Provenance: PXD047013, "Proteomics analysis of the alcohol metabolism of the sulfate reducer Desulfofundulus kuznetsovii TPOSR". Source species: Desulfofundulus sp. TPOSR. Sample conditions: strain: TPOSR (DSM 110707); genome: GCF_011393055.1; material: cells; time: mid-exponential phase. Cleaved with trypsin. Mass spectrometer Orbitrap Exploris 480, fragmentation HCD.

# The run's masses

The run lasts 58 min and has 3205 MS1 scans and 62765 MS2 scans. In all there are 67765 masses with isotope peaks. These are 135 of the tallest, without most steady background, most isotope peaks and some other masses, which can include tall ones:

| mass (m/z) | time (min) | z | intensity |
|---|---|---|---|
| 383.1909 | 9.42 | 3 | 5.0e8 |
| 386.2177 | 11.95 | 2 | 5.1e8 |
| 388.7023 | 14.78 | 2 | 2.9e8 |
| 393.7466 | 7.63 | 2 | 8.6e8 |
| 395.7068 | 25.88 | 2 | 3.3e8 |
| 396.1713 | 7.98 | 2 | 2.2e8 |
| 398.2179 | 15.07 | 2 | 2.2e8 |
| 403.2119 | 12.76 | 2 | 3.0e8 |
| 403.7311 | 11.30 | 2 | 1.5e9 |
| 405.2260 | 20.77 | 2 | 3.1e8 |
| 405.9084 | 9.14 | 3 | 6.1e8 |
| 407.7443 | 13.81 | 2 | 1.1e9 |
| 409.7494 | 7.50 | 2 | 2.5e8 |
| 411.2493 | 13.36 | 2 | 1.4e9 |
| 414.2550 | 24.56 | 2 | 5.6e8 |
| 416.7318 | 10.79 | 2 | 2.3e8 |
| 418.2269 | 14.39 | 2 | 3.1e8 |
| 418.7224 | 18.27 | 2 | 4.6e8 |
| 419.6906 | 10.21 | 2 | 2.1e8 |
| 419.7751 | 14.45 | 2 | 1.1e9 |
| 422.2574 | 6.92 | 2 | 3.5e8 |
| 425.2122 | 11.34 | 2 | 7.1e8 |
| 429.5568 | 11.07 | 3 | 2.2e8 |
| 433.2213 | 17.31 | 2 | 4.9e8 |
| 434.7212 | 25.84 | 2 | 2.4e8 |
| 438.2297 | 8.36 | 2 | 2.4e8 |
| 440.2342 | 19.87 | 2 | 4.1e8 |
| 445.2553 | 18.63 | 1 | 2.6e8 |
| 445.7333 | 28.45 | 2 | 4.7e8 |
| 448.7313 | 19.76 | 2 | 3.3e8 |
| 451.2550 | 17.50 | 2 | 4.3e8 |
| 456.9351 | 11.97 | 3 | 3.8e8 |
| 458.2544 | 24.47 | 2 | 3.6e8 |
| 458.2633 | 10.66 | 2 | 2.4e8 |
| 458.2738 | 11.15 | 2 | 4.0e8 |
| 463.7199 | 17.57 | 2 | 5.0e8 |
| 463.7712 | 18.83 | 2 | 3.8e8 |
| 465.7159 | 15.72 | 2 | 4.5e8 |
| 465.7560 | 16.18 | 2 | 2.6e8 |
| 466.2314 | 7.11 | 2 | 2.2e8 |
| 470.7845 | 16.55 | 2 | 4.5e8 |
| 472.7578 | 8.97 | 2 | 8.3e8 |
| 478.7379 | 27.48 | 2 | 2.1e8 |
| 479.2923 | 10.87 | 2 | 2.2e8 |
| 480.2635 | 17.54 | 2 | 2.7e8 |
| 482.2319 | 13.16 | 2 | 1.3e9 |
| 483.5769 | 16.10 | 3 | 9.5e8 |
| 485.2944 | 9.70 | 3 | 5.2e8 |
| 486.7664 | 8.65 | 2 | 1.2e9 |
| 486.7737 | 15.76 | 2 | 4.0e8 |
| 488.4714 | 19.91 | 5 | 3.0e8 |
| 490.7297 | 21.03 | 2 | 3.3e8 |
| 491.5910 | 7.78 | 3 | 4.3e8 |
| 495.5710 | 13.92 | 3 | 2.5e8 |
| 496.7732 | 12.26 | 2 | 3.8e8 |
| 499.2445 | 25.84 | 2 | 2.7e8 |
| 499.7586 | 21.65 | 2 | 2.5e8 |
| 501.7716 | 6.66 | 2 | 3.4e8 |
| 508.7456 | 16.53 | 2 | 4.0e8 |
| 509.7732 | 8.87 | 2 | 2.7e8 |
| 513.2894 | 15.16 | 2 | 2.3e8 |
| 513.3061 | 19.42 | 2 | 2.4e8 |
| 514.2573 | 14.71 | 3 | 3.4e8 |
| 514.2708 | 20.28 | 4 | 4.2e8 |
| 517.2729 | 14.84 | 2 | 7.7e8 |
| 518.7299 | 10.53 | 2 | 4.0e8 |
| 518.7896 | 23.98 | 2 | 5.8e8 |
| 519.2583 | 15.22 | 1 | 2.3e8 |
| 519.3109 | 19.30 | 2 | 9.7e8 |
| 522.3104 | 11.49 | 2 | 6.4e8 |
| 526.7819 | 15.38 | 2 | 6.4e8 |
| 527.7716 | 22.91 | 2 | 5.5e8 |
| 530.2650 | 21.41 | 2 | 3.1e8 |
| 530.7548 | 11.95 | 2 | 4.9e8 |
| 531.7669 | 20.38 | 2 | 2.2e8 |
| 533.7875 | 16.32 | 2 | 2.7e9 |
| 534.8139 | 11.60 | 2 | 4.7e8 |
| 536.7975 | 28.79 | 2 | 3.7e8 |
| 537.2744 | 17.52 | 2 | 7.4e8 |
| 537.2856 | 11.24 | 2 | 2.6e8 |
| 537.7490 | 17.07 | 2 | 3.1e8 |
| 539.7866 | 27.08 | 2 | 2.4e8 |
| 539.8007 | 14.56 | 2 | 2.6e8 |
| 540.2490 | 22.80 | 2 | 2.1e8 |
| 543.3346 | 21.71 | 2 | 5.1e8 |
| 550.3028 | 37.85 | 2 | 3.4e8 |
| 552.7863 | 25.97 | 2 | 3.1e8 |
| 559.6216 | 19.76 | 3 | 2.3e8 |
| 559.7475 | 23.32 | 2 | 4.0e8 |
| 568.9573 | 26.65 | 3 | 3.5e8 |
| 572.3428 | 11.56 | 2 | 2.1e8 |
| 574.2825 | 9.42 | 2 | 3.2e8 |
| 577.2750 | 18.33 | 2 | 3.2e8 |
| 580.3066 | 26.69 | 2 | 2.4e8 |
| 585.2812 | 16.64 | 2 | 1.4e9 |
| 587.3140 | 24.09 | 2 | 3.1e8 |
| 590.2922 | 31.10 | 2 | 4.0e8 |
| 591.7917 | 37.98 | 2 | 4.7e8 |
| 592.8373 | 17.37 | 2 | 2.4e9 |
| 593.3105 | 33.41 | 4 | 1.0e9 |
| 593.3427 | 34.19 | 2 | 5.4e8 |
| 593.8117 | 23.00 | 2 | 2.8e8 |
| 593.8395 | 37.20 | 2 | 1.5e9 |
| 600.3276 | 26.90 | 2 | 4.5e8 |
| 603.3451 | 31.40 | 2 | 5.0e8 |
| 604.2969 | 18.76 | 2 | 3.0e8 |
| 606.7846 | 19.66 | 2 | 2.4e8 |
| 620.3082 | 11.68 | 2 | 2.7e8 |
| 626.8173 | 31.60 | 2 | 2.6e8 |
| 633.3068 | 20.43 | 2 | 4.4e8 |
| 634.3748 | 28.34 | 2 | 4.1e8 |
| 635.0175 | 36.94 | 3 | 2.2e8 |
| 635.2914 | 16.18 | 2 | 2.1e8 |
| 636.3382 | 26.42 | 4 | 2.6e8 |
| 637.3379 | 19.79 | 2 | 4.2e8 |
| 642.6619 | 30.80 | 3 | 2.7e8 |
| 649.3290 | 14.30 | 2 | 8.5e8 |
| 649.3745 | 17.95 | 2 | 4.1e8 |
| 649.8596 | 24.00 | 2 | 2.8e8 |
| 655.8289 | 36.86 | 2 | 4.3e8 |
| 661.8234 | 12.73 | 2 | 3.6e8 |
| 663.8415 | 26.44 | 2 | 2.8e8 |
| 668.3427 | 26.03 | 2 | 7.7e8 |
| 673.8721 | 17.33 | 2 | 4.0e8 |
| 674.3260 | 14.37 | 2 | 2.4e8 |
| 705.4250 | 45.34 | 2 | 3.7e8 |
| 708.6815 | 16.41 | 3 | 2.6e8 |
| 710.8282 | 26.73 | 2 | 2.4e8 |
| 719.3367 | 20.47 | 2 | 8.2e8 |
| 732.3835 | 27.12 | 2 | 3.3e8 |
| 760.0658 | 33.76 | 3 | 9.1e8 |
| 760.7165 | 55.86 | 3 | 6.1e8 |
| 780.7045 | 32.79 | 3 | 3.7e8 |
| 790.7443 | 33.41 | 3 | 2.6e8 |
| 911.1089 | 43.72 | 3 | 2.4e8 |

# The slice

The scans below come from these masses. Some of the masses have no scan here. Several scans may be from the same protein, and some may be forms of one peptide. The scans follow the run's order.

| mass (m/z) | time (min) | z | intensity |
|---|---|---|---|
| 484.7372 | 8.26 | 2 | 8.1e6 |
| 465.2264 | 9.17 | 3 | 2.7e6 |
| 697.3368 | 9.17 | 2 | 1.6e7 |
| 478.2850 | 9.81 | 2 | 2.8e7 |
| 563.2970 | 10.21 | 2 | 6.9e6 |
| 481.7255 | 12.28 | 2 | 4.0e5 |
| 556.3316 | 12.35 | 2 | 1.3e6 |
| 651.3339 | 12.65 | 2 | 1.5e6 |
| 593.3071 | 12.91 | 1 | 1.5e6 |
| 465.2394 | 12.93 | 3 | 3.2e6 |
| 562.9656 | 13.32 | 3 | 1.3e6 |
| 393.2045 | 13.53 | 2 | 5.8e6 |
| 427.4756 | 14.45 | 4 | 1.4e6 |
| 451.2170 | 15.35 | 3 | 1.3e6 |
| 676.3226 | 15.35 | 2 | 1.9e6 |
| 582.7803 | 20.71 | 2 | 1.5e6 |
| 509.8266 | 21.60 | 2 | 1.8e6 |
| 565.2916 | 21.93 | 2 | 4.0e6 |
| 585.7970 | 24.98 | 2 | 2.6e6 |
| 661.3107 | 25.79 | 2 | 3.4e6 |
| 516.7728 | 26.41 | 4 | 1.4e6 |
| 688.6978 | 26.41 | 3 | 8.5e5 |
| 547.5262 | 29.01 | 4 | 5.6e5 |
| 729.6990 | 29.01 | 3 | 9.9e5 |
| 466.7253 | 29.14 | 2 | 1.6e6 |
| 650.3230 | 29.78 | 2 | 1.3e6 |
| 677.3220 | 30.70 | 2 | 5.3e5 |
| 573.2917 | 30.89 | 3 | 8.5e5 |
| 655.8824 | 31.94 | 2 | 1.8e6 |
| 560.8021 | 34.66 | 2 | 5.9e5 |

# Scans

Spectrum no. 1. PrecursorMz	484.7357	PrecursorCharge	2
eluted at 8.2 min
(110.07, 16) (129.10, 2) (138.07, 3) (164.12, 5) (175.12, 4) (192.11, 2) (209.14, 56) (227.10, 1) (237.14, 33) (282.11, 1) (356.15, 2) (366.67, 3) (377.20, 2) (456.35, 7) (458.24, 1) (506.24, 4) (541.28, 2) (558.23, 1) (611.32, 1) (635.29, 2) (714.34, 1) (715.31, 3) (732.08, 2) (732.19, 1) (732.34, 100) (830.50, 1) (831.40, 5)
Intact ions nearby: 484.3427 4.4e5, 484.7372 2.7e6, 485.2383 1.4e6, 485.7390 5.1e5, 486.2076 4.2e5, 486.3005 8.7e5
Labelled peaks: y1 = 175.12, y3 = 377.20, y4 = 506.24, y5 = 635.29, y6 = 732.34, y6++ = 366.67, y7 = 831.40, b2 = 237.14, y6-NH3 = 715.31, a2 = 209.14, internal PE = 227.10, internal PEE = 356.15, Imm-H = 110.07
First choice: HVPEEMAR
Probability: 99%
Close rivals: none found
Protein: Galactose-1-phosphate uridylyltransferase (SAMN02745219_00899, A0A1M6DGM1, Desulfofundulus thermosubterraneus)

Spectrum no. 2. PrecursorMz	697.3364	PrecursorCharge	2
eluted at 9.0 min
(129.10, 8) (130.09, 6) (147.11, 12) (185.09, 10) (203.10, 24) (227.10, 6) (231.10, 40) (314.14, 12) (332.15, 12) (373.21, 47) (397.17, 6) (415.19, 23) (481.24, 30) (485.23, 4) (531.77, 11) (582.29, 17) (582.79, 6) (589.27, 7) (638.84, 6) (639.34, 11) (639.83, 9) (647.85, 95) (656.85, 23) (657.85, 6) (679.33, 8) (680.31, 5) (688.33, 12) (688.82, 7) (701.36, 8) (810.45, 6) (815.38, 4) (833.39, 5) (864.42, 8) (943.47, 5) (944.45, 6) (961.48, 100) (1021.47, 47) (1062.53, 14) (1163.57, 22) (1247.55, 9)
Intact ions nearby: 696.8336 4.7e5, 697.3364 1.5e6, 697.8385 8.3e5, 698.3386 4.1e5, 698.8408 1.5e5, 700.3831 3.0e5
Labelled peaks: y1 = 147.11, y3 = 373.21, y6 = 701.36, y7 = 864.42, y8 = 961.48, y8++ = 481.24, y9 = 1062.53, y9++ = 531.77, y10 = 1163.57, y10++ = 582.29, b2 = 231.10, b3 = 332.15, b9 = 1021.47, b11 = 1247.55, y1-H2O = 129.10, y1-NH3 = 130.09, y8-H2O = 943.47, y8-NH3 = 944.45, b3-H2O = 314.14, b4-H2O = 415.19, a2 = 203.10, prec-H2O++ = 688.33, prec-NH3++ = 688.82, internal PE = 227.10
First choice: TETTPYGRDPEK
Probability: 99%
Close rivals: none found
Protein: 2-oxoglutarate ferredoxin oxidoreductase subunit beta (SAMN02745219_02101, A0A1M6HU90, Desulfofundulus thermosubterraneus)

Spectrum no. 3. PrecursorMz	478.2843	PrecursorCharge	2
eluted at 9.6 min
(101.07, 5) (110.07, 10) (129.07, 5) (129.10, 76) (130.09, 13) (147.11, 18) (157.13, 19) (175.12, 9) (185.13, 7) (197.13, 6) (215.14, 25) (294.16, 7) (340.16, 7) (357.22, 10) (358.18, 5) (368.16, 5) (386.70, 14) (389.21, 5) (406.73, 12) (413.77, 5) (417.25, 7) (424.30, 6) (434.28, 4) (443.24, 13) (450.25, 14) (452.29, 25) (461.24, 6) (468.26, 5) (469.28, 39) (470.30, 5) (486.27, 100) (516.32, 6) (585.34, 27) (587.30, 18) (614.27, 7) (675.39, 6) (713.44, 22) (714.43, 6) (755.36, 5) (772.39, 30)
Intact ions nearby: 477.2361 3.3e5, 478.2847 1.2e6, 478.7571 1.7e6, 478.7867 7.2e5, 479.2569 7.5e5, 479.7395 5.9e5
Labelled peaks: y1 = 147.11, y4 = 389.21, y5 = 486.27, y6 = 585.34, y7 = 713.44, y7++ = 357.22, y8++ = 413.77, b4 = 470.30, y1-H2O = 129.10, y1-NH3 = 130.09, b4-H2O = 452.29, a2 = 215.14, prec-H2O++ = 469.28, internal VP = 197.13, internal PGGQ = 340.16, Imm-Q = 101.07
First choice: EIKVPGGQK
Probability: 99%
Close rivals: none found
Protein: 2-oxoglutarate ferredoxin oxidoreductase subunit beta (SAMN02745219_02101, A0A1M6HU90, Desulfofundulus thermosubterraneus)

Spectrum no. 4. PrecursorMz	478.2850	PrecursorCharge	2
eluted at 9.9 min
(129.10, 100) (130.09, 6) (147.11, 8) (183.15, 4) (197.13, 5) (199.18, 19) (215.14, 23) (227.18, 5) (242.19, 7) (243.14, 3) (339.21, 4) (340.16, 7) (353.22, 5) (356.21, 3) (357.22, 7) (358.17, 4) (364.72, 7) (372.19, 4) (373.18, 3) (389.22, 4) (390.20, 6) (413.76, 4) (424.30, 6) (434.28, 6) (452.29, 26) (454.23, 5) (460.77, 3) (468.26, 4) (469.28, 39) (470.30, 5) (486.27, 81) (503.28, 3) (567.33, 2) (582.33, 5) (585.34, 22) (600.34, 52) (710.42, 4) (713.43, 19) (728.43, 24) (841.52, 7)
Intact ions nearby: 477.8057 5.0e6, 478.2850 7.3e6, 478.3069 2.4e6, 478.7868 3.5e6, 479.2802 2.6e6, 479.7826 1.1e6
Same precursor as scan 3 and at about the same time. Recurring here: scan 3's b4, y1, y4, y5, y6, y7, y7++ and y8++.
Labelled peaks: y1 = 147.11, y4 = 389.22, y5 = 486.27, y6 = 585.34, y7 = 713.43, y7++ = 357.22, y8++ = 413.76, b2 = 243.14, b4 = 470.30, y1-H2O = 129.10, y1-NH3 = 130.09, y4-NH3 = 372.19, b3-H2O = 353.22, b4-H2O = 452.29, a2 = 215.14, prec-H2O++ = 469.28, internal VP = 197.13, internal IK = 242.19, internal PGGQ = 340.16
First choice: EIKVPGGQK
Probability: 99%
Close rivals: none found
Protein: 2-oxoglutarate ferredoxin oxidoreductase subunit beta (SAMN02745219_02101, A0A1M6HU90, Desulfofundulus thermosubterraneus)

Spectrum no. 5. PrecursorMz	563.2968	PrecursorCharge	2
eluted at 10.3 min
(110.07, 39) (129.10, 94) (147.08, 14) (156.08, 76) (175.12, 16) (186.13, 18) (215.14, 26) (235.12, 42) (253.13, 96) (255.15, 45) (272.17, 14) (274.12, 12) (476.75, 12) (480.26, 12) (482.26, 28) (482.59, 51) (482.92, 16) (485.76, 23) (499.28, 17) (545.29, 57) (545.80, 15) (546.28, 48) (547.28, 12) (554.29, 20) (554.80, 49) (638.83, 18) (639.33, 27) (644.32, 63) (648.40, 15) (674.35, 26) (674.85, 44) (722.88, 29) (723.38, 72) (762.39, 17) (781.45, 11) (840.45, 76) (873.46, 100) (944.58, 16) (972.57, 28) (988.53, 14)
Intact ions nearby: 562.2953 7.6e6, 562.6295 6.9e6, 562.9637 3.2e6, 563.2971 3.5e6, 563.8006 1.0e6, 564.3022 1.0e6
Labelled peaks: y1 = 156.08, y2 = 253.13, b2 = 274.12, b5 = 644.32, b7 = 873.46, b8++ = 485.76, y2-H2O = 235.12, b8-H2O++ = 476.75, prec-H2O++ = 554.29, Imm-H = 110.07
First choice: SWRVDTKPH
Probability: 95%
Close rivals: none found
Protein: 2-oxoglutarate ferredoxin oxidoreductase subunit beta (SAMN02745219_02101, A0A1M6HU90, Desulfofundulus thermosubterraneus)

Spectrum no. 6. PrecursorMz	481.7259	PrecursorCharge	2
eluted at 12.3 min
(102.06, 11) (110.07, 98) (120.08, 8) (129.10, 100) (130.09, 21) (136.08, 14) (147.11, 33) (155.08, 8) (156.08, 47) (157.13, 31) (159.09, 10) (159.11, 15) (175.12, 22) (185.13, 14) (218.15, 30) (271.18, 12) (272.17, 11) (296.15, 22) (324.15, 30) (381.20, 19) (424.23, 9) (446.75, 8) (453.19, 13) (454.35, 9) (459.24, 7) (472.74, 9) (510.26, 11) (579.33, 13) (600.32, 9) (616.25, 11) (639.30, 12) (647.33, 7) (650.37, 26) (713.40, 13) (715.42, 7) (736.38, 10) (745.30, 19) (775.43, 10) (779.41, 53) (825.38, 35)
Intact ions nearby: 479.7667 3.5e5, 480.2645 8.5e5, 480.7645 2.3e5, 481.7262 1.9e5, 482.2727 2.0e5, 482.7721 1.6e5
Labelled peaks: y1 = 147.11, y2 = 218.15, y4 = 510.26, y5 = 639.30, y6 = 825.38, b2 = 324.15, b3 = 453.19, b4 = 616.25, b5 = 745.30, y1-H2O = 129.10, y1-NH3 = 130.09, a2 = 296.15, Imm-E = 102.06, Imm-H = 110.07, Imm-Y = 136.08, Imm-W = 159.09
First choice: HWEYEAK
Probability: 99%
Close rivals: none found
Protein: Polymerase beta nucleotidyltransferase domain-containing protein (SAMN02745219_02003, A0A1M6HFP4, Desulfofundulus thermosubterraneus)

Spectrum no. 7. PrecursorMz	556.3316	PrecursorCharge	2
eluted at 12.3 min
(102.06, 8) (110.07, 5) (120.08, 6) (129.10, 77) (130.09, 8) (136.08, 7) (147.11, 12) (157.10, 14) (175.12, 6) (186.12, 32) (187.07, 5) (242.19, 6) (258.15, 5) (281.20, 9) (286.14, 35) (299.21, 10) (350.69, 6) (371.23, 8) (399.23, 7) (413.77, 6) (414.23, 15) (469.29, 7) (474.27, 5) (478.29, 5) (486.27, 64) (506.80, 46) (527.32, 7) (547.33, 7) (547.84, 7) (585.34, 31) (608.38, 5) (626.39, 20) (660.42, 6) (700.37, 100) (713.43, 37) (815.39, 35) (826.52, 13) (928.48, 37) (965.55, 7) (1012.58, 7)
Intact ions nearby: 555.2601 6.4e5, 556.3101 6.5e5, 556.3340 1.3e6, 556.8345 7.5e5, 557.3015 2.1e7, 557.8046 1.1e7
Compared with scan 4, the neutral mass is about 156.09 Da heavier. Shared peaks include that scan's y1, y5, y6, y7 and y8++. Shifted by that mass: that scan's b2 to 399.23 (b4 here), b4 to 626.39 (b6 here).
Labelled peaks: y1 = 147.11, y5 = 486.27, y6 = 585.34, y7 = 713.43, y8 = 826.52, y8++ = 413.77, y9++ = 478.29, y10 = 1012.58, y10++ = 506.80, b2 = 157.10, b3 = 286.14, b4 = 399.23, b5 = 527.32, b6 = 626.39, b10 = 965.55, y1-NH3 = 130.09, b6-H2O = 608.38, b10-H2O++ = 474.27, a2 = 129.10, a3 = 258.15, a4 = 371.23, internal GE = 187.07, internal IK = 242.19, Imm-E = 102.06
First choice: VGEIKVPGGQK
Probability: 99%
Close rivals: none found
Protein: 2-oxoglutarate ferredoxin oxidoreductase subunit beta (SAMN02745219_02101, A0A1M6HU90, Desulfofundulus thermosubterraneus)

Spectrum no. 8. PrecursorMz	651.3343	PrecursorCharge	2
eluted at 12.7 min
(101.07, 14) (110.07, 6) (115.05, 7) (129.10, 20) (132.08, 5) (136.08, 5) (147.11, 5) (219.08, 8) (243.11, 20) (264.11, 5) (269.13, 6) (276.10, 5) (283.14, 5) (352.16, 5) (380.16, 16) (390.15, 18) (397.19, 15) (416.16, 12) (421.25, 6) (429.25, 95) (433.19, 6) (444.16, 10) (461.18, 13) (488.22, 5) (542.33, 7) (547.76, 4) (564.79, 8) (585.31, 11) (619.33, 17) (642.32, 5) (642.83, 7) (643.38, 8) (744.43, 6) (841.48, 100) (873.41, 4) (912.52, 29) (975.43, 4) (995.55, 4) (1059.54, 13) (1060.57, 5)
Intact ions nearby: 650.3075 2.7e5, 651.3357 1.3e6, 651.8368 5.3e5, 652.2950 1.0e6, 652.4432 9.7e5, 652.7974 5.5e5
Labelled peaks: y1 = 147.11, y4 = 429.25, y5 = 542.33, y6 = 643.38, y7 = 744.43, y8 = 841.48, y8++ = 421.25, y9 = 912.52, y10 = 1059.54, b2 = 115.05, b3 = 243.11, b4 = 390.15, b5 = 461.18, b9 = 873.41, y1-H2O = 129.10, y10-CH4SO = 995.55, y11-H2O++ = 585.31, b5-CH4SO = 397.19, b5-NH3 = 444.16, a5 = 433.19, prec-CH4SO++ = 619.33, prec-H2O++ = 642.32, internal M[Oxidation]A = 219.08, internal QM[Oxidation] = 276.10, internal PGQ = 283.14, Imm-Q = 101.07
First choice: GGQM[Oxidation]APTTLPGQK
Probability: 99%
Close rivals: none found
Protein: 2-oxoglutarate ferredoxin oxidoreductase subunit beta (SAMN02745219_02101, A0A1M6HU90, Desulfofundulus thermosubterraneus)

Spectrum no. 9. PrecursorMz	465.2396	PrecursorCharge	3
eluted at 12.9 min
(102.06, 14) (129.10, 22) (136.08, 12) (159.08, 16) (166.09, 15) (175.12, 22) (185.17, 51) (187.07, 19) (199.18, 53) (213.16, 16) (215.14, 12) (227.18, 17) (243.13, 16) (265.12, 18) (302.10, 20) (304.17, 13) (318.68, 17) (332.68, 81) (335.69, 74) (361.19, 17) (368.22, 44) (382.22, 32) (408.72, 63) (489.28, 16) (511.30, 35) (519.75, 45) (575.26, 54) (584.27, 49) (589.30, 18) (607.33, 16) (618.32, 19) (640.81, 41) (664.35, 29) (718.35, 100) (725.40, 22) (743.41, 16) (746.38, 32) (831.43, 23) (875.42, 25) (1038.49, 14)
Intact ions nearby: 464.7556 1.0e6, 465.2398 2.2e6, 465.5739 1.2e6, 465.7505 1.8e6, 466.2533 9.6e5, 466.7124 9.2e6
Labelled peaks: y1 = 175.12, y3 = 361.19, y4 = 489.28, y5 = 618.32, y6 = 746.38, y7 = 875.42, y8 = 1038.49, y8++ = 519.75, y9++ = 584.27, y10++ = 640.81, b2 = 227.18, y9-H2O++ = 575.26, a2 = 199.18, Imm-E = 102.06, Imm-Y = 136.08
First choice: LLEYEQEKGER
Probability: 99%
Close rivals: none found
Protein: Galactose-1-phosphate uridylyltransferase (SAMN02745219_00899, A0A1M6DGM1, Desulfofundulus thermosubterraneus)

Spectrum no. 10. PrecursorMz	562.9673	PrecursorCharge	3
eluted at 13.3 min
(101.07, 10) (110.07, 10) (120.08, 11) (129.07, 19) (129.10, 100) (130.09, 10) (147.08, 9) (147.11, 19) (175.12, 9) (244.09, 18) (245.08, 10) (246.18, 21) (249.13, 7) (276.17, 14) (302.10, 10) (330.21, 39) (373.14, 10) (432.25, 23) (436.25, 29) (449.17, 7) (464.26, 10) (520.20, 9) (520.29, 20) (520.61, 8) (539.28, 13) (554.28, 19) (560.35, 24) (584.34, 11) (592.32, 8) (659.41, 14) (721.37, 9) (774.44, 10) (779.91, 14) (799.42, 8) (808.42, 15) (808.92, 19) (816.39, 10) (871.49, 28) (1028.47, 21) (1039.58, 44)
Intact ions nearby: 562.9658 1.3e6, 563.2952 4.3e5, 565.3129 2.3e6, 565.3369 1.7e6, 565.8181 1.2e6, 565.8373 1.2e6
Labelled peaks: y1 = 147.11, y2 = 246.18, y4 = 432.25, y5 = 560.35, y6 = 659.41, y6++ = 330.21, y7 = 774.44, y8 = 871.49, y8++ = 436.25, y10 = 1039.58, y10++ = 520.29, y11++ = 584.34, y14++ = 779.91, y15++ = 808.42, y15+++ = 539.28, b2 = 129.07, b3 = 244.09, b4 = 373.14, b5 = 520.20, b8 = 816.39, b10 = 1028.47, y1-H2O = 129.10, y1-NH3 = 130.09, y15-H2O++ = 799.42, a2 = 101.07, internal DE = 245.08, internal FK = 276.17, internal GDE = 302.10, internal GDEF = 449.17, Imm-F = 120.08, y15++ 13C = 808.92
First choice: AGDEFKPAPDVKGEVK
Probability: 99%
Close rivals: none found
Protein: Copper amine oxidase N-terminal domain-containing protein (SAMN02745219_02739, A0A1M6JYG9, Desulfofundulus thermosubterraneus)

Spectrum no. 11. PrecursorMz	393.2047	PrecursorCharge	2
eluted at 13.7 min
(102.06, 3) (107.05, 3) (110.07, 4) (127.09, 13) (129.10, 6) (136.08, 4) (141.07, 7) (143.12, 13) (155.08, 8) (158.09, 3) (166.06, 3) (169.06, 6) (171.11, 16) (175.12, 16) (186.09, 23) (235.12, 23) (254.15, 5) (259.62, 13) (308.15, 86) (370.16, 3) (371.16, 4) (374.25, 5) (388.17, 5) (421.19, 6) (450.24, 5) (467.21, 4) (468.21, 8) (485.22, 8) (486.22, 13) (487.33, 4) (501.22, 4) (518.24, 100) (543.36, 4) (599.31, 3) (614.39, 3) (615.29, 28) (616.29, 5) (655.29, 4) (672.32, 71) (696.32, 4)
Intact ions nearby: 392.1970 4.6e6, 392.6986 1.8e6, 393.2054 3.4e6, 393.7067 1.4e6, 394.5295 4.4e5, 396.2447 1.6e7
Labelled peaks: y1 = 175.12, y3 = 421.19, y4 = 518.24, y4++ = 259.62, y5 = 615.29, y5++ = 308.15, y6 = 672.32, b2 = 171.11, y1-NH3 = 158.09, y4-NH3 = 501.22, y6-NH3 = 655.29, a2 = 143.12, internal GP-CO = 127.09, internal GP = 155.08
First choice: IGPPMDR
Probability: 99%
Close rivals: none found
Protein: Stage II sporulation protein E (SpoIIE) (SAMN02745219_02960, A0A1M6KRX7, Desulfofundulus thermosubterraneus)

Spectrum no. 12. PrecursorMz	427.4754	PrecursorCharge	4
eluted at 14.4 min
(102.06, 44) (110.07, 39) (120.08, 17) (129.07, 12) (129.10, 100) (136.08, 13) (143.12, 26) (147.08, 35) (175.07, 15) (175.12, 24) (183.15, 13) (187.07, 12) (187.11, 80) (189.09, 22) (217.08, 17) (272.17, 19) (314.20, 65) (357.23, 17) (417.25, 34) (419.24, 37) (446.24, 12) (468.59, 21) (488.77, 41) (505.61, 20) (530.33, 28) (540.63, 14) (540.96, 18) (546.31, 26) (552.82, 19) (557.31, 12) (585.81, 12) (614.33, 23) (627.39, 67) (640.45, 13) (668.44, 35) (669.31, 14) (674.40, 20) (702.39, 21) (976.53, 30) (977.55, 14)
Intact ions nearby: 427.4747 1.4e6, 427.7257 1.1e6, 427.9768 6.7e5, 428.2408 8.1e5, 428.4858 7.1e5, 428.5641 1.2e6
Labelled peaks: y1 = 175.12, y3 = 417.25, y4 = 530.33, y5 = 627.39, y5++ = 314.20, y8 = 976.53, y8++ = 488.77, y9++ = 552.82, y12++ = 702.39, y12+++ = 468.59, y14+++ = 540.63, b2 = 175.07, a2 = 147.08, internal EG = 187.07, internal SE-CO = 189.09, internal SE = 217.08, Imm-E = 102.06, Imm-H = 110.07, y14+++ 13C = 540.96
First choice: SSEGELKPDHPLIER
Probability: 99%
Close rivals: none found
Protein: Copper amine oxidase N-terminal domain-containing protein (SAMN02745219_02739, A0A1M6JYG9, Desulfofundulus thermosubterraneus)

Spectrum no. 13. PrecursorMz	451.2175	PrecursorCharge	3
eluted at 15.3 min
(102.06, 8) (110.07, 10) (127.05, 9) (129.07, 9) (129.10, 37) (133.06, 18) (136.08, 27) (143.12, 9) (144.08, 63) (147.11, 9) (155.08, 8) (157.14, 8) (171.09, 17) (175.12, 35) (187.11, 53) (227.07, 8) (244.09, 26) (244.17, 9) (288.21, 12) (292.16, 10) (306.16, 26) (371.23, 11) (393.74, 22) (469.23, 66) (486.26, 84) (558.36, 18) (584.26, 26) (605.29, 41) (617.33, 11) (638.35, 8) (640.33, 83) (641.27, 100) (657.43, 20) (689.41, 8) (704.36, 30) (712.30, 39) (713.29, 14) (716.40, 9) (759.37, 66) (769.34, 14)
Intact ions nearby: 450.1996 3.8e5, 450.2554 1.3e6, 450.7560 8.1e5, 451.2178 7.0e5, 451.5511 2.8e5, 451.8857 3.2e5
Labelled peaks: y1 = 175.12, y2 = 306.16, y3 = 469.23, y4 = 584.26, y7 = 769.34, b3 = 371.23, b4 = 486.26, b5++ = 292.16, b6 = 640.33, internal GA = 129.07, internal PG = 155.08, internal AGD = 244.09, Imm-E = 102.06, Imm-Y = 136.08
First choice: KIEDPGAGDYMR
Probability: 99%
Close rivals: none found
Protein: Crotonobetainyl-CoA:carnitine CoA-transferase CaiB (SAMN02745219_00381, A0A1M6BBY9, Desulfofundulus thermosubterraneus)

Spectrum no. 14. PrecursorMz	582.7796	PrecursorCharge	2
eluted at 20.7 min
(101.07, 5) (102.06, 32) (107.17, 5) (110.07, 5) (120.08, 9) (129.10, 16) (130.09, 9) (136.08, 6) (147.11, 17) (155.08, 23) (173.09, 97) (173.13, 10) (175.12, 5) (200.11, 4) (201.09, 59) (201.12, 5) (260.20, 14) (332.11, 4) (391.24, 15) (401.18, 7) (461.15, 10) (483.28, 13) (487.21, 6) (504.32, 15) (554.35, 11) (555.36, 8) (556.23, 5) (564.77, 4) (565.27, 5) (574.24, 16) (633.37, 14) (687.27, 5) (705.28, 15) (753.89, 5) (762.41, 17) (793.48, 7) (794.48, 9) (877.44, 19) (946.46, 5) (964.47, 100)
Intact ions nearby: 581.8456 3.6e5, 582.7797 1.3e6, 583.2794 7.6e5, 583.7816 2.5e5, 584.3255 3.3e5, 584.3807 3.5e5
Labelled peaks: y1 = 147.11, y2 = 260.20, y3 = 391.24, y4 = 504.32, y5 = 633.37, y6 = 762.41, y7 = 877.44, y8 = 964.47, b2 = 201.09, y1-H2O = 129.10, y1-NH3 = 130.09, y8-H2O = 946.46, a2 = 173.09, internal ESDE = 461.15, internal DEEL = 487.21, Imm-E = 102.06
First choice: AESDEELMIK
Probability: 99%
Close rivals: none found
Protein: Elongation factor G (fusA, A0A1M6LYS9, Desulfofundulus thermosubterraneus)

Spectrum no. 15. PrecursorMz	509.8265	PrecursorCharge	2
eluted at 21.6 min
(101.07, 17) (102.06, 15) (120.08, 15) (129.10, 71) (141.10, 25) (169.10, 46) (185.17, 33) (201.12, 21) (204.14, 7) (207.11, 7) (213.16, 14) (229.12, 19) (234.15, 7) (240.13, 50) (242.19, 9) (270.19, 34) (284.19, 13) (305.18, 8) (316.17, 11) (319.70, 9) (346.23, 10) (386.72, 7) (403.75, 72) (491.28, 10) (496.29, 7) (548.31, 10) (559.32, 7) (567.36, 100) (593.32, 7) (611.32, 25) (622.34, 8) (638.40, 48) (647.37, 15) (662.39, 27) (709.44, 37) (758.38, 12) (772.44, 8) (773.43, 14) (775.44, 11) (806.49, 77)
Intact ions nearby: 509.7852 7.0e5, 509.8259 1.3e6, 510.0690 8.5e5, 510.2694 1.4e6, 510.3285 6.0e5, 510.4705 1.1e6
Labelled peaks: y5 = 567.36, y5++ = 284.19, y6 = 638.40, y6++ = 319.70, y7 = 709.44, y8 = 806.49, y8++ = 403.75, b2 = 213.16, a2 = 185.17, internal PA-CO = 141.10, internal PA = 169.10, internal PAA = 240.13
First choice: VLPAAPVVPR
Probability: 80%
Close rivals: other (confidence 20%)
Protein: Threonylcarbamoyl-AMP synthase (SAMN02745219_02050, A0A1M6HML0, Desulfofundulus thermosubterraneus), if the peptide is right

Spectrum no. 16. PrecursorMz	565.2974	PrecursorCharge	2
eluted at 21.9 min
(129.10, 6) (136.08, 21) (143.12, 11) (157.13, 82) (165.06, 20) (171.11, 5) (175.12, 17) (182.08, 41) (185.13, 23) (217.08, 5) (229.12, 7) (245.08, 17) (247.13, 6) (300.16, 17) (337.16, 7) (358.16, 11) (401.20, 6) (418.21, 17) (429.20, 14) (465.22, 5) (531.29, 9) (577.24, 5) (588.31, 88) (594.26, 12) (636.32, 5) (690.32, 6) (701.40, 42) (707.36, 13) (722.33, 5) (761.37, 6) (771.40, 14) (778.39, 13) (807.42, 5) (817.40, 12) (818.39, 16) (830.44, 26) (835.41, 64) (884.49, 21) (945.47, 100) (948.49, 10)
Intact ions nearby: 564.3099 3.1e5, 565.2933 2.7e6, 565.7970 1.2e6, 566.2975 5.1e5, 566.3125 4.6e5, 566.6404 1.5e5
Labelled peaks: y1 = 175.12, y3 = 418.21, y4 = 531.29, y5 = 588.31, y6 = 701.40, y7 = 830.44, y8 = 945.47, b2 = 185.13, b3 = 300.16, b4 = 429.20, a2 = 157.13, internal LG-CO = 143.12, internal LG = 171.11, internal DE-CO = 217.08, internal ID = 229.12, internal DE = 245.08, internal IDE = 358.16
First choice: AIDELGIQDR
Probability: 99%
Close rivals: none found
Protein: 2-oxoglutarate ferredoxin oxidoreductase subunit beta (SAMN02745219_02101, A0A1M6HU90, Desulfofundulus thermosubterraneus)

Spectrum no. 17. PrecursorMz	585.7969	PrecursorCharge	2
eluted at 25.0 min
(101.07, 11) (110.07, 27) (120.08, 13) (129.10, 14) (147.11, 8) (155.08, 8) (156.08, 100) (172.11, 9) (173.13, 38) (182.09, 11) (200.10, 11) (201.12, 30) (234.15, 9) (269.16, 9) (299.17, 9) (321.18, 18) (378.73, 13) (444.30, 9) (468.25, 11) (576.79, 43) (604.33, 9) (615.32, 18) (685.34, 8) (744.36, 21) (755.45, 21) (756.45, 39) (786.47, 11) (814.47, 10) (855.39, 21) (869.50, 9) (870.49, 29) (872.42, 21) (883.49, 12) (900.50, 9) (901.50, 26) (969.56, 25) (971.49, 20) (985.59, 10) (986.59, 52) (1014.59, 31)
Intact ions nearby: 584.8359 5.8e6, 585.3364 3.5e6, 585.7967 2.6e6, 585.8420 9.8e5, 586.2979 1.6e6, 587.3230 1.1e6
Labelled peaks: y1 = 147.11, y2 = 234.15, y3 = 321.18, y4 = 468.25, y5 = 615.32, y6 = 744.36, y7 = 872.42, y8 = 971.49, b2 = 200.10, b3 = 299.17, y1-H2O = 129.10, y7-NH3 = 855.39, b2-H2O = 182.09, b6-H2O = 685.34, a1 = 101.07, a2 = 172.11, prec-H2O++ = 576.79, Imm-F = 120.08
First choice: QAVQEFFSSK
Probability: 99%
Close rivals: none found
Protein: Crotonobetainyl-CoA:carnitine CoA-transferase CaiB (SAMN02745219_00381, A0A1M6BBY9, Desulfofundulus thermosubterraneus)

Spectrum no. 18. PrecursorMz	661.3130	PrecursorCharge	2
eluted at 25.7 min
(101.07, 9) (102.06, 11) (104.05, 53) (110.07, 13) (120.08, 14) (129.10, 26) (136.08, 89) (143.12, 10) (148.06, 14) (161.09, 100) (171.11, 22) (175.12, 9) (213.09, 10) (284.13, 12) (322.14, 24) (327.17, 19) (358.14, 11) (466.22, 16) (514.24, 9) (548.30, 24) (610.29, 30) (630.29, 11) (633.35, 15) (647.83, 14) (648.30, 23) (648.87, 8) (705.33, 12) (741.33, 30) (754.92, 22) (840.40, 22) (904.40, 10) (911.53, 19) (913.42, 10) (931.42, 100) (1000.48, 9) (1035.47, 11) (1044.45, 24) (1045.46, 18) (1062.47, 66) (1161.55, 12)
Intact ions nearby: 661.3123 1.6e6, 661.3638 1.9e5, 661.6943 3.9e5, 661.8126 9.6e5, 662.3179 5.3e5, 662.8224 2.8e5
Labelled peaks: y2 = 161.09, y10 = 1000.48, b3 = 322.14, b6 = 648.30, b7 = 705.33, b9 = 931.42, b10 = 1062.47, b11 = 1161.55, b6-H2O = 630.29, b9-H2O = 913.42, b10-H2O = 1044.45, internal VA-CO = 143.12, internal VA = 171.11, internal GPE = 284.13, internal PTQ = 327.17, internal PEM = 358.14, internal PTQGPE = 610.29, Imm-Q = 101.07, Imm-E = 102.06, Imm-M = 104.05, Imm-Y = 136.08
First choice: TGYPTQGPEMVAA
Probability: 99%
Close rivals: none found
Protein: 2-oxoglutarate ferredoxin oxidoreductase subunit beta (SAMN02745219_02101, A0A1M6HU90, Desulfofundulus thermosubterraneus)

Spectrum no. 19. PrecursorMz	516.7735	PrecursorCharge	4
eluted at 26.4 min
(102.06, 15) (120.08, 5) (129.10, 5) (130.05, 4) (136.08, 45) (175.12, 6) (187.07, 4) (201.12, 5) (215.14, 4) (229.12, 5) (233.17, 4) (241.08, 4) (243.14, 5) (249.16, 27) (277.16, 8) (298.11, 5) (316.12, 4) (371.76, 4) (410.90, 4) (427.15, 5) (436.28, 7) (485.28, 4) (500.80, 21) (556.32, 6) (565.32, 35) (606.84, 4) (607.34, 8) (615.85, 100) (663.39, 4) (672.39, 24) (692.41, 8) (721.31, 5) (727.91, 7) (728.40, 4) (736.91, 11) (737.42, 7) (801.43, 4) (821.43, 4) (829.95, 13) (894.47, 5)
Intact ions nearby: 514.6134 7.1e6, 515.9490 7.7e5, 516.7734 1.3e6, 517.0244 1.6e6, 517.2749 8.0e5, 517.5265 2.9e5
Labelled peaks: y1 = 175.12, y6++ = 371.76, y7++ = 436.28, y8++ = 500.80, y9++ = 565.32, y10++ = 615.85, y10+++ = 410.90, y11++ = 672.39, y12++ = 736.91, y13++ = 801.43, y14++ = 829.95, y15++ = 894.47, b2 = 277.16, b6 = 721.31, y9-H2O++ = 556.32, y10-H2O++ = 606.84, y10-NH3++ = 607.34, y11-H2O++ = 663.39, y12-H2O++ = 727.91, y12-NH3++ = 728.40, y14-NH3++ = 821.43, a2 = 249.16, internal EG = 187.07, internal LT = 215.14, internal LE = 243.14, internal EGE-H2O = 298.11, internal EGE = 316.12, Imm-E = 102.06, Imm-Y = 136.08
First choice: YLEGEELTEEEIKRGIR
Probability: 99%
Close rivals: none found
Protein: Elongation factor G (fusA, A0A1M6LYS9, Desulfofundulus thermosubterraneus)

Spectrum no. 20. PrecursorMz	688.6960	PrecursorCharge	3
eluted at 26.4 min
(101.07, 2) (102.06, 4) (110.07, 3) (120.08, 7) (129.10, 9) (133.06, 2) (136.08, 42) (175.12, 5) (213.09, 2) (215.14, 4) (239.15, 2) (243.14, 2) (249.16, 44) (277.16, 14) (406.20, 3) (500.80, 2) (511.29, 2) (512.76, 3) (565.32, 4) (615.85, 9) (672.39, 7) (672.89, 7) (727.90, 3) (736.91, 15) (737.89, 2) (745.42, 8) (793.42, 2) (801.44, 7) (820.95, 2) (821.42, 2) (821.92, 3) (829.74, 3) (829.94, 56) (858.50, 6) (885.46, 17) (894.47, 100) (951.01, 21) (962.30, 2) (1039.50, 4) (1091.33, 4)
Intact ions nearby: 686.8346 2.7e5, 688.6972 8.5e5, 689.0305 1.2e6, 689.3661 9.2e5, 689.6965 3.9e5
Same neutral mass as scan 19, in a different charge state and at about the same time. The peaks in common include scan 19's y8++, y9++, y10++, y11++, y12++, y13++, y14++ and y15++.
Labelled peaks: y1 = 175.12, y8++ = 500.80, y9++ = 565.32, y10++ = 615.85, y11++ = 672.39, y12++ = 736.91, y13++ = 801.44, y14++ = 829.94, y15++ = 894.47, y16++ = 951.01, b2 = 277.16, b3 = 406.20, y12-H2O++ = 727.90, y14-H2O++ = 820.95, y14-NH3++ = 821.42, y15-H2O++ = 885.46, a2 = 249.16, internal LT = 215.14, internal LE = 243.14, Imm-E = 102.06, Imm-Y = 136.08, y11++ 13C = 672.89, y14-NH3++ 13C = 821.92
First choice: YLEGEELTEEEIKRGIR
Probability: 99%
Close rivals: none found
Protein: Elongation factor G (fusA, A0A1M6LYS9, Desulfofundulus thermosubterraneus)

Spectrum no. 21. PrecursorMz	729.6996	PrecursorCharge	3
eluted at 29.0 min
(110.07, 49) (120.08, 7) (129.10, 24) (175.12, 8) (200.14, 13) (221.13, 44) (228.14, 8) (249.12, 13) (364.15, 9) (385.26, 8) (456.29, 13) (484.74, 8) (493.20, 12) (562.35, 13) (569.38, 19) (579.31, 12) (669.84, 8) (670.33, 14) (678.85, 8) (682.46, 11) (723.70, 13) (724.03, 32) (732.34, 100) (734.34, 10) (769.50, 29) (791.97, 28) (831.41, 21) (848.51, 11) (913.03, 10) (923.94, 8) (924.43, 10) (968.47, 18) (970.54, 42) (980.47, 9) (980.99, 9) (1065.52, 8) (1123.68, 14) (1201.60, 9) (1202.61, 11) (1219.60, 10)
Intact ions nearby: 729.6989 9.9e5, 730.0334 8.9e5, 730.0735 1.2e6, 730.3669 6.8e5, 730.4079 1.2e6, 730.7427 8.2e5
Relative to scan 1, this peptide measures about 1218.62 Da heavier. Shared peaks include that scan's y1, y6 and y7.
Labelled peaks: y1 = 175.12, y6 = 732.34, y7 = 831.41, y8 = 968.47, y8++ = 484.74, y15++ = 923.94, y16++ = 980.47, b2 = 228.14, b10 = 1219.60, b11++ = 678.85, b10-H2O = 1201.60, b10-NH3 = 1202.61, b11-H2O++ = 669.84, b11-NH3++ = 670.33, a2 = 200.14, prec-H2O+++ = 723.70, prec-NH3+++ = 724.03, Imm-H = 110.07
First choice: QVLHDEPWTLHVPEEMAR
Probability: 90%
Close rivals: none found
Protein: Galactose-1-phosphate uridylyltransferase (SAMN02745219_00899, A0A1M6DGM1, Desulfofundulus thermosubterraneus)

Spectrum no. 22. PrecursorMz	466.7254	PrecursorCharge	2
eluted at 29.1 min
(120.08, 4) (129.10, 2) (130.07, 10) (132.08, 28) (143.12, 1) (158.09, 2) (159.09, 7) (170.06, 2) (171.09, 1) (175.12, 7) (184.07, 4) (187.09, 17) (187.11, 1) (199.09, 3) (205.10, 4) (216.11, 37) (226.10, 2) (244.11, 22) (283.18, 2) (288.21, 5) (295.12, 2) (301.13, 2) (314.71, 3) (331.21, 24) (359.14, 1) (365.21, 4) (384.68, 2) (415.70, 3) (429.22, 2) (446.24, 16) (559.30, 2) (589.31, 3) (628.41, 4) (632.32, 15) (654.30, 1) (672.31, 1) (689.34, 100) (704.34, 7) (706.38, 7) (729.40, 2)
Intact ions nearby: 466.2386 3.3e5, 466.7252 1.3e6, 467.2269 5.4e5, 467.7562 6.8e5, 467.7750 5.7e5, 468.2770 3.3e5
Labelled peaks: y1 = 175.12, y3 = 331.21, y4 = 446.24, y5 = 632.32, y6 = 689.34, b2 = 244.11, b3 = 301.13, y1-NH3 = 158.09, y4-NH3 = 429.22, y6-NH3 = 672.31, b2-H2O = 226.10, a2 = 216.11, internal GWD = 359.14, Imm-W = 159.09
First choice: GWGWDGVR
Probability: 99%
Close rivals: none found
Protein: Stage II sporulation protein E (SpoIIE) (SAMN02745219_02960, A0A1M6KRX7, Desulfofundulus thermosubterraneus)

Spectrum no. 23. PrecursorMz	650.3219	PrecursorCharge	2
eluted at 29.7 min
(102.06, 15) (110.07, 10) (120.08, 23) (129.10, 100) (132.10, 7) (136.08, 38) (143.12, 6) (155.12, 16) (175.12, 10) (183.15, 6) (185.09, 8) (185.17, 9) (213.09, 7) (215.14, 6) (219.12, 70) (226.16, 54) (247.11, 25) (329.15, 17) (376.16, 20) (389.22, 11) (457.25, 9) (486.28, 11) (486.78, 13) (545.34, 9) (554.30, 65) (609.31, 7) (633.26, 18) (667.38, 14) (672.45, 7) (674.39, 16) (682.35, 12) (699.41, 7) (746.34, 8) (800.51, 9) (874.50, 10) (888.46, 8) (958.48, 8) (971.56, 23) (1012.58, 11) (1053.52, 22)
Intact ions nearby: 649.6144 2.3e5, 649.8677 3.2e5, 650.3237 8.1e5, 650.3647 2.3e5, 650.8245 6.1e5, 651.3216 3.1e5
Labelled peaks: y2 = 329.15, y3 = 457.25, y4 = 554.30, y5 = 667.38, y8 = 1053.52, b2 = 247.11, b3 = 376.16, b5 = 633.26, b6 = 746.34, b6-CH4SO = 682.35, a2 = 219.12, internal PK = 226.16, Imm-E = 102.06, Imm-F = 120.08, Imm-Y = 136.08
First choice: M[Oxidation]VEQELPKYF
Probability: 99%
Close rivals: none found
Protein: 2-oxoglutarate ferredoxin oxidoreductase subunit beta (SAMN02745219_02101, A0A1M6HU90, Desulfofundulus thermosubterraneus)

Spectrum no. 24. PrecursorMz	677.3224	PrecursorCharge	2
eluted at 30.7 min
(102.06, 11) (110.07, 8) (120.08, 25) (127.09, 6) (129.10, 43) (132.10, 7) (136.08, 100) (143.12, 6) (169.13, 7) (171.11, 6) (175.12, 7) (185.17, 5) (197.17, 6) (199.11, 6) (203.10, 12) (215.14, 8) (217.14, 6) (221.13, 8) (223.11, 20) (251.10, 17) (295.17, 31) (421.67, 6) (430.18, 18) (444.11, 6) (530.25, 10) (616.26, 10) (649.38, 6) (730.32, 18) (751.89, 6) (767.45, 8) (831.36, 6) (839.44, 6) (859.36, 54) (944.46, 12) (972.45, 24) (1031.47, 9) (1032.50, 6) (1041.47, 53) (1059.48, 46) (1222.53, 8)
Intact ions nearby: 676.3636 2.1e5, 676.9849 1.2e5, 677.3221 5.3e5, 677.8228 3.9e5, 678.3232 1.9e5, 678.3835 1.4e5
Labelled peaks: y1 = 132.10, y2 = 295.17, b6 = 616.26, b7 = 730.32, b8 = 859.36, b8++ = 430.18, b9 = 972.45, b10 = 1059.48, b10++ = 530.25, b11 = 1222.53, b8-NH3++ = 421.67, b10-H2O = 1041.47, internal SY-CO = 223.11, internal SY = 251.10, Imm-E = 102.06, Imm-Y = 136.08
First choice: DGRDATNELSYL
Probability: 99%
Close rivals: none found
Protein: Glycyl radical protein (GFC01_15735, A0A6N7IUB7, Desulfofundulus thermobenzoicus)

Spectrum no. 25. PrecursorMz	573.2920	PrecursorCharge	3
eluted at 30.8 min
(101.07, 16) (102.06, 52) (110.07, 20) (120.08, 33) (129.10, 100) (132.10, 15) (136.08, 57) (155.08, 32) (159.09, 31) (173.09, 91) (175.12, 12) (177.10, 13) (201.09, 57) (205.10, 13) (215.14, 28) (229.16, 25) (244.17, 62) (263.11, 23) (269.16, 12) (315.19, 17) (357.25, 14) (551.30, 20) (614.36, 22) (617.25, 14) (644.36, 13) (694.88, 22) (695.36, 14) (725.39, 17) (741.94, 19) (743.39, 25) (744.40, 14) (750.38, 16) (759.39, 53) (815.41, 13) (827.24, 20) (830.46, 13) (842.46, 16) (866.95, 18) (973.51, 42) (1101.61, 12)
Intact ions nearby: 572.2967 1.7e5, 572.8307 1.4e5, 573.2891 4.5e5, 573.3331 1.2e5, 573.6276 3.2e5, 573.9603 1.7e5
Labelled peaks: y2 = 244.17, y3 = 357.25, y5 = 614.36, y6 = 743.39, y7 = 842.46, y8 = 973.51, y9 = 1101.61, y9++ = 551.30, y10++ = 644.36, y11++ = 694.88, y12++ = 759.39, b2 = 201.09, b5 = 617.25, y1-H2O = 129.10, y6-H2O = 725.39, y12-H2O++ = 750.38, y13-NH3++ = 815.41, a2 = 173.09, internal WK = 315.19, Imm-Q = 101.07, Imm-E = 102.06, Imm-W = 159.09
First choice: AEETWKMVEQELPK
Probability: 99%
Close rivals: none found
Protein: 2-oxoglutarate ferredoxin oxidoreductase subunit beta (SAMN02745219_02101, A0A1M6HU90, Desulfofundulus thermosubterraneus)

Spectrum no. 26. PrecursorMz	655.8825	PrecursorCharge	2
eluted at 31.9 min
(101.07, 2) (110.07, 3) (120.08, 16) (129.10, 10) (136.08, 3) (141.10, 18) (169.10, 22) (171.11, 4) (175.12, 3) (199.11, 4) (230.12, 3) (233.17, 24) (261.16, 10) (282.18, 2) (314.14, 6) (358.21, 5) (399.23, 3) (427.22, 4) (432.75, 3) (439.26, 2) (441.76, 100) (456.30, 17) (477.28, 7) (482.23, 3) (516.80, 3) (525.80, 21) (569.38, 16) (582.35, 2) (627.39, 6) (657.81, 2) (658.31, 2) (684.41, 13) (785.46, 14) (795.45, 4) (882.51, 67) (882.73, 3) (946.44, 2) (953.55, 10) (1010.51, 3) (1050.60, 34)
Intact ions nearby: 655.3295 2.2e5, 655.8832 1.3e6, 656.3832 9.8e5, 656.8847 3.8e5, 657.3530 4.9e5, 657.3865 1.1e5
Labelled peaks: y1 = 175.12, y4 = 456.30, y5 = 569.38, y6 = 684.41, y7 = 785.46, y8 = 882.51, y8++ = 441.76, y9 = 953.55, y9++ = 477.28, y10 = 1050.60, y10++ = 525.80, y11++ = 582.35, b2 = 261.16, b3 = 358.21, y8-H2O++ = 432.75, y10-H2O++ = 516.80, a2 = 233.17, internal PA-CO = 141.10, internal PA = 169.10, internal PT-CO = 171.11, internal PT = 199.11, internal LPA = 282.18, internal PTD = 314.14, internal PTDI = 427.22, internal PAPTD = 482.23, Imm-F = 120.08
First choice: FLPAPTDIPAIR
Probability: 99%
Close rivals: none found
Protein: Elongation factor G (fusA, A0A1M6LYS9, Desulfofundulus thermosubterraneus)

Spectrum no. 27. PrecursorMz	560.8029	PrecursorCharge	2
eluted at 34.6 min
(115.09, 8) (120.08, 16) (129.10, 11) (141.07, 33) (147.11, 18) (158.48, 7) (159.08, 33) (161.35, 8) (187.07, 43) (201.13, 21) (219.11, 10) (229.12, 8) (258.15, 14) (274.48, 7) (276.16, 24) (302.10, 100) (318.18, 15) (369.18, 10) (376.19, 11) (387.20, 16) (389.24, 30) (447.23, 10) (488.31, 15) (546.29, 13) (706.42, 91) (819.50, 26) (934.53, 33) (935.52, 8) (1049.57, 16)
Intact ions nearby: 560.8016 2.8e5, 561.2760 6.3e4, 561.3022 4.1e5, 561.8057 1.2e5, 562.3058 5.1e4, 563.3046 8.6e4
Labelled peaks: y1 = 147.11, y2 = 276.16, y3 = 389.24, y4 = 488.31, y6 = 706.42, y7 = 819.50, y8 = 934.53, y9 = 1049.57, b2 = 187.07, b3 = 302.10, y1-H2O = 129.10, y2-H2O = 258.15, a2 = 159.08, internal DL-CO = 201.13, internal FA = 219.11, internal DL = 229.12, internal FAV = 318.18, internal DLF = 376.19, internal DLFA = 447.23, Imm-F = 120.08
First choice: ADDLFAVIEK
Probability: 99%
Close rivals: none found
Protein: Phosphomethylpyrimidine synthase (thiC, A0A1M6JLY2, Desulfofundulus thermosubterraneus)

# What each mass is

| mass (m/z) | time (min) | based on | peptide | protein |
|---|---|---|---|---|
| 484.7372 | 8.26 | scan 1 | HVPEEMAR | Galactose-1-phosphate uridylyltransferase (A0A1M6DGM1) |
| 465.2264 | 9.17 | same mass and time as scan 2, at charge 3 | TETTPYGRDPEK | 2-oxoglutarate ferredoxin oxidoreductase subunit beta (A0A1M6HU90) |
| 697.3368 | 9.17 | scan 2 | TETTPYGRDPEK | 2-oxoglutarate ferredoxin oxidoreductase subunit beta (A0A1M6HU90) |
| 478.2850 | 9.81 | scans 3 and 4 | EIKVPGGQK | 2-oxoglutarate ferredoxin oxidoreductase subunit beta (A0A1M6HU90) |
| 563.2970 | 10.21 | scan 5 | SWRVDTKPH | 2-oxoglutarate ferredoxin oxidoreductase subunit beta (A0A1M6HU90) |
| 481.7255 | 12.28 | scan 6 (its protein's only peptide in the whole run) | HWEYEAK | Polymerase beta nucleotidyltransferase domain-containing protein (A0A1M6HFP4) (rests on one peptide) |
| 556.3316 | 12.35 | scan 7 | VGEIKVPGGQK | 2-oxoglutarate ferredoxin oxidoreductase subunit beta (A0A1M6HU90) |
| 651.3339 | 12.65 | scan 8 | GGQM[Oxidation]APTTLPGQK | 2-oxoglutarate ferredoxin oxidoreductase subunit beta (A0A1M6HU90) |
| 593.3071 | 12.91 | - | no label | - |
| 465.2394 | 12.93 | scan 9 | LLEYEQEKGER | Galactose-1-phosphate uridylyltransferase (A0A1M6DGM1) |
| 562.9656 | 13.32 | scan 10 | AGDEFKPAPDVKGEVK | Copper amine oxidase N-terminal domain-containing protein (A0A1M6JYG9) |
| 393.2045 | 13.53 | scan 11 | IGPPMDR | Stage II sporulation protein E (SpoIIE) (A0A1M6KRX7) |
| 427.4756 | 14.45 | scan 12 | SSEGELKPDHPLIER | Copper amine oxidase N-terminal domain-containing protein (A0A1M6JYG9) |
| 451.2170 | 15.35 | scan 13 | KIEDPGAGDYMR | Crotonobetainyl-CoA:carnitine CoA-transferase CaiB (A0A1M6BBY9) |
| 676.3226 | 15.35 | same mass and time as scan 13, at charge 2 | KIEDPGAGDYMR | Crotonobetainyl-CoA:carnitine CoA-transferase CaiB (A0A1M6BBY9) |
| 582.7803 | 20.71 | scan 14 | AESDEELMIK | fusA |
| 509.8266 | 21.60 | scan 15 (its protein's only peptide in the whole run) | VLPAAPVVPR (uncertain) | Threonylcarbamoyl-AMP synthase (A0A1M6HML0), if the peptide is right (rests on one peptide) |
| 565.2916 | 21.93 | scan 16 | AIDELGIQDR | 2-oxoglutarate ferredoxin oxidoreductase subunit beta (A0A1M6HU90) |
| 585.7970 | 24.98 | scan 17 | QAVQEFFSSK | Crotonobetainyl-CoA:carnitine CoA-transferase CaiB (A0A1M6BBY9) |
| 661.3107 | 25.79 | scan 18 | TGYPTQGPEMVAA | 2-oxoglutarate ferredoxin oxidoreductase subunit beta (A0A1M6HU90) |
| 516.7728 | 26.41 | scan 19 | YLEGEELTEEEIKRGIR | fusA |
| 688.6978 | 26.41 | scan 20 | YLEGEELTEEEIKRGIR | fusA |
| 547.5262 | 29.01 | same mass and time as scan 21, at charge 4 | QVLHDEPWTLHVPEEMAR | Galactose-1-phosphate uridylyltransferase (A0A1M6DGM1) |
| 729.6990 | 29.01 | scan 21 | QVLHDEPWTLHVPEEMAR | Galactose-1-phosphate uridylyltransferase (A0A1M6DGM1) |
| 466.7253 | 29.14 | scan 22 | GWGWDGVR | Stage II sporulation protein E (SpoIIE) (A0A1M6KRX7) |
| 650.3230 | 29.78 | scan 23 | M[Oxidation]VEQELPKYF | 2-oxoglutarate ferredoxin oxidoreductase subunit beta (A0A1M6HU90) |
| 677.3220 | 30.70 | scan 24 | DGRDATNELSYL | Glycyl radical protein (A0A6N7IUB7) |
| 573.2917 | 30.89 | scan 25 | AEETWKMVEQELPK | 2-oxoglutarate ferredoxin oxidoreductase subunit beta (A0A1M6HU90) |
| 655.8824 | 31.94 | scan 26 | FLPAPTDIPAIR | fusA |
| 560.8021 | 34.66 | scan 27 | ADDLFAVIEK | thiC |

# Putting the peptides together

- Scans 1, 9 and 21: 3 peptides of Galactose-1-phosphate uridylyltransferase (SAMN02745219_00899, A0A1M6DGM1, Desulfofundulus thermosubterraneus). These scans cover residues 208-218 and 318-335 of its 342 residues.
- Scans 2, 3, 4, 5, 7, 8, 16, 18, 23 and 25: 9 peptides of 2-oxoglutarate ferredoxin oxidoreductase subunit beta (SAMN02745219_02101, A0A1M6HU90, Desulfofundulus thermosubterraneus). These scans cover residues 10-18, 36-45, 131-168, 221-236 and 238-248 of its 254 residues.
- Scans 10 and 12: 2 peptides of Copper amine oxidase N-terminal domain-containing protein (SAMN02745219_02739, A0A1M6JYG9, Desulfofundulus thermosubterraneus). These scans cover residues 101-116 and 271-285 of its 354 residues.
- Scans 11 and 22: 2 peptides of Stage II sporulation protein E (SpoIIE) (SAMN02745219_02960, A0A1M6KRX7, Desulfofundulus thermosubterraneus). These scans cover residues 168-175 and 228-234 of its 376 residues.
- Scans 13 and 17: 2 peptides of Crotonobetainyl-CoA:carnitine CoA-transferase CaiB (SAMN02745219_00381, A0A1M6BBY9, Desulfofundulus thermosubterraneus). These scans cover residues 35-46 and 281-290 of its 388 residues.
- Scans 14, 19, 20 and 26: 3 peptides of Elongation factor G (fusA, A0A1M6LYS9, Desulfofundulus thermosubterraneus). These scans cover residues 219-245 and 277-288 of its 691 residues.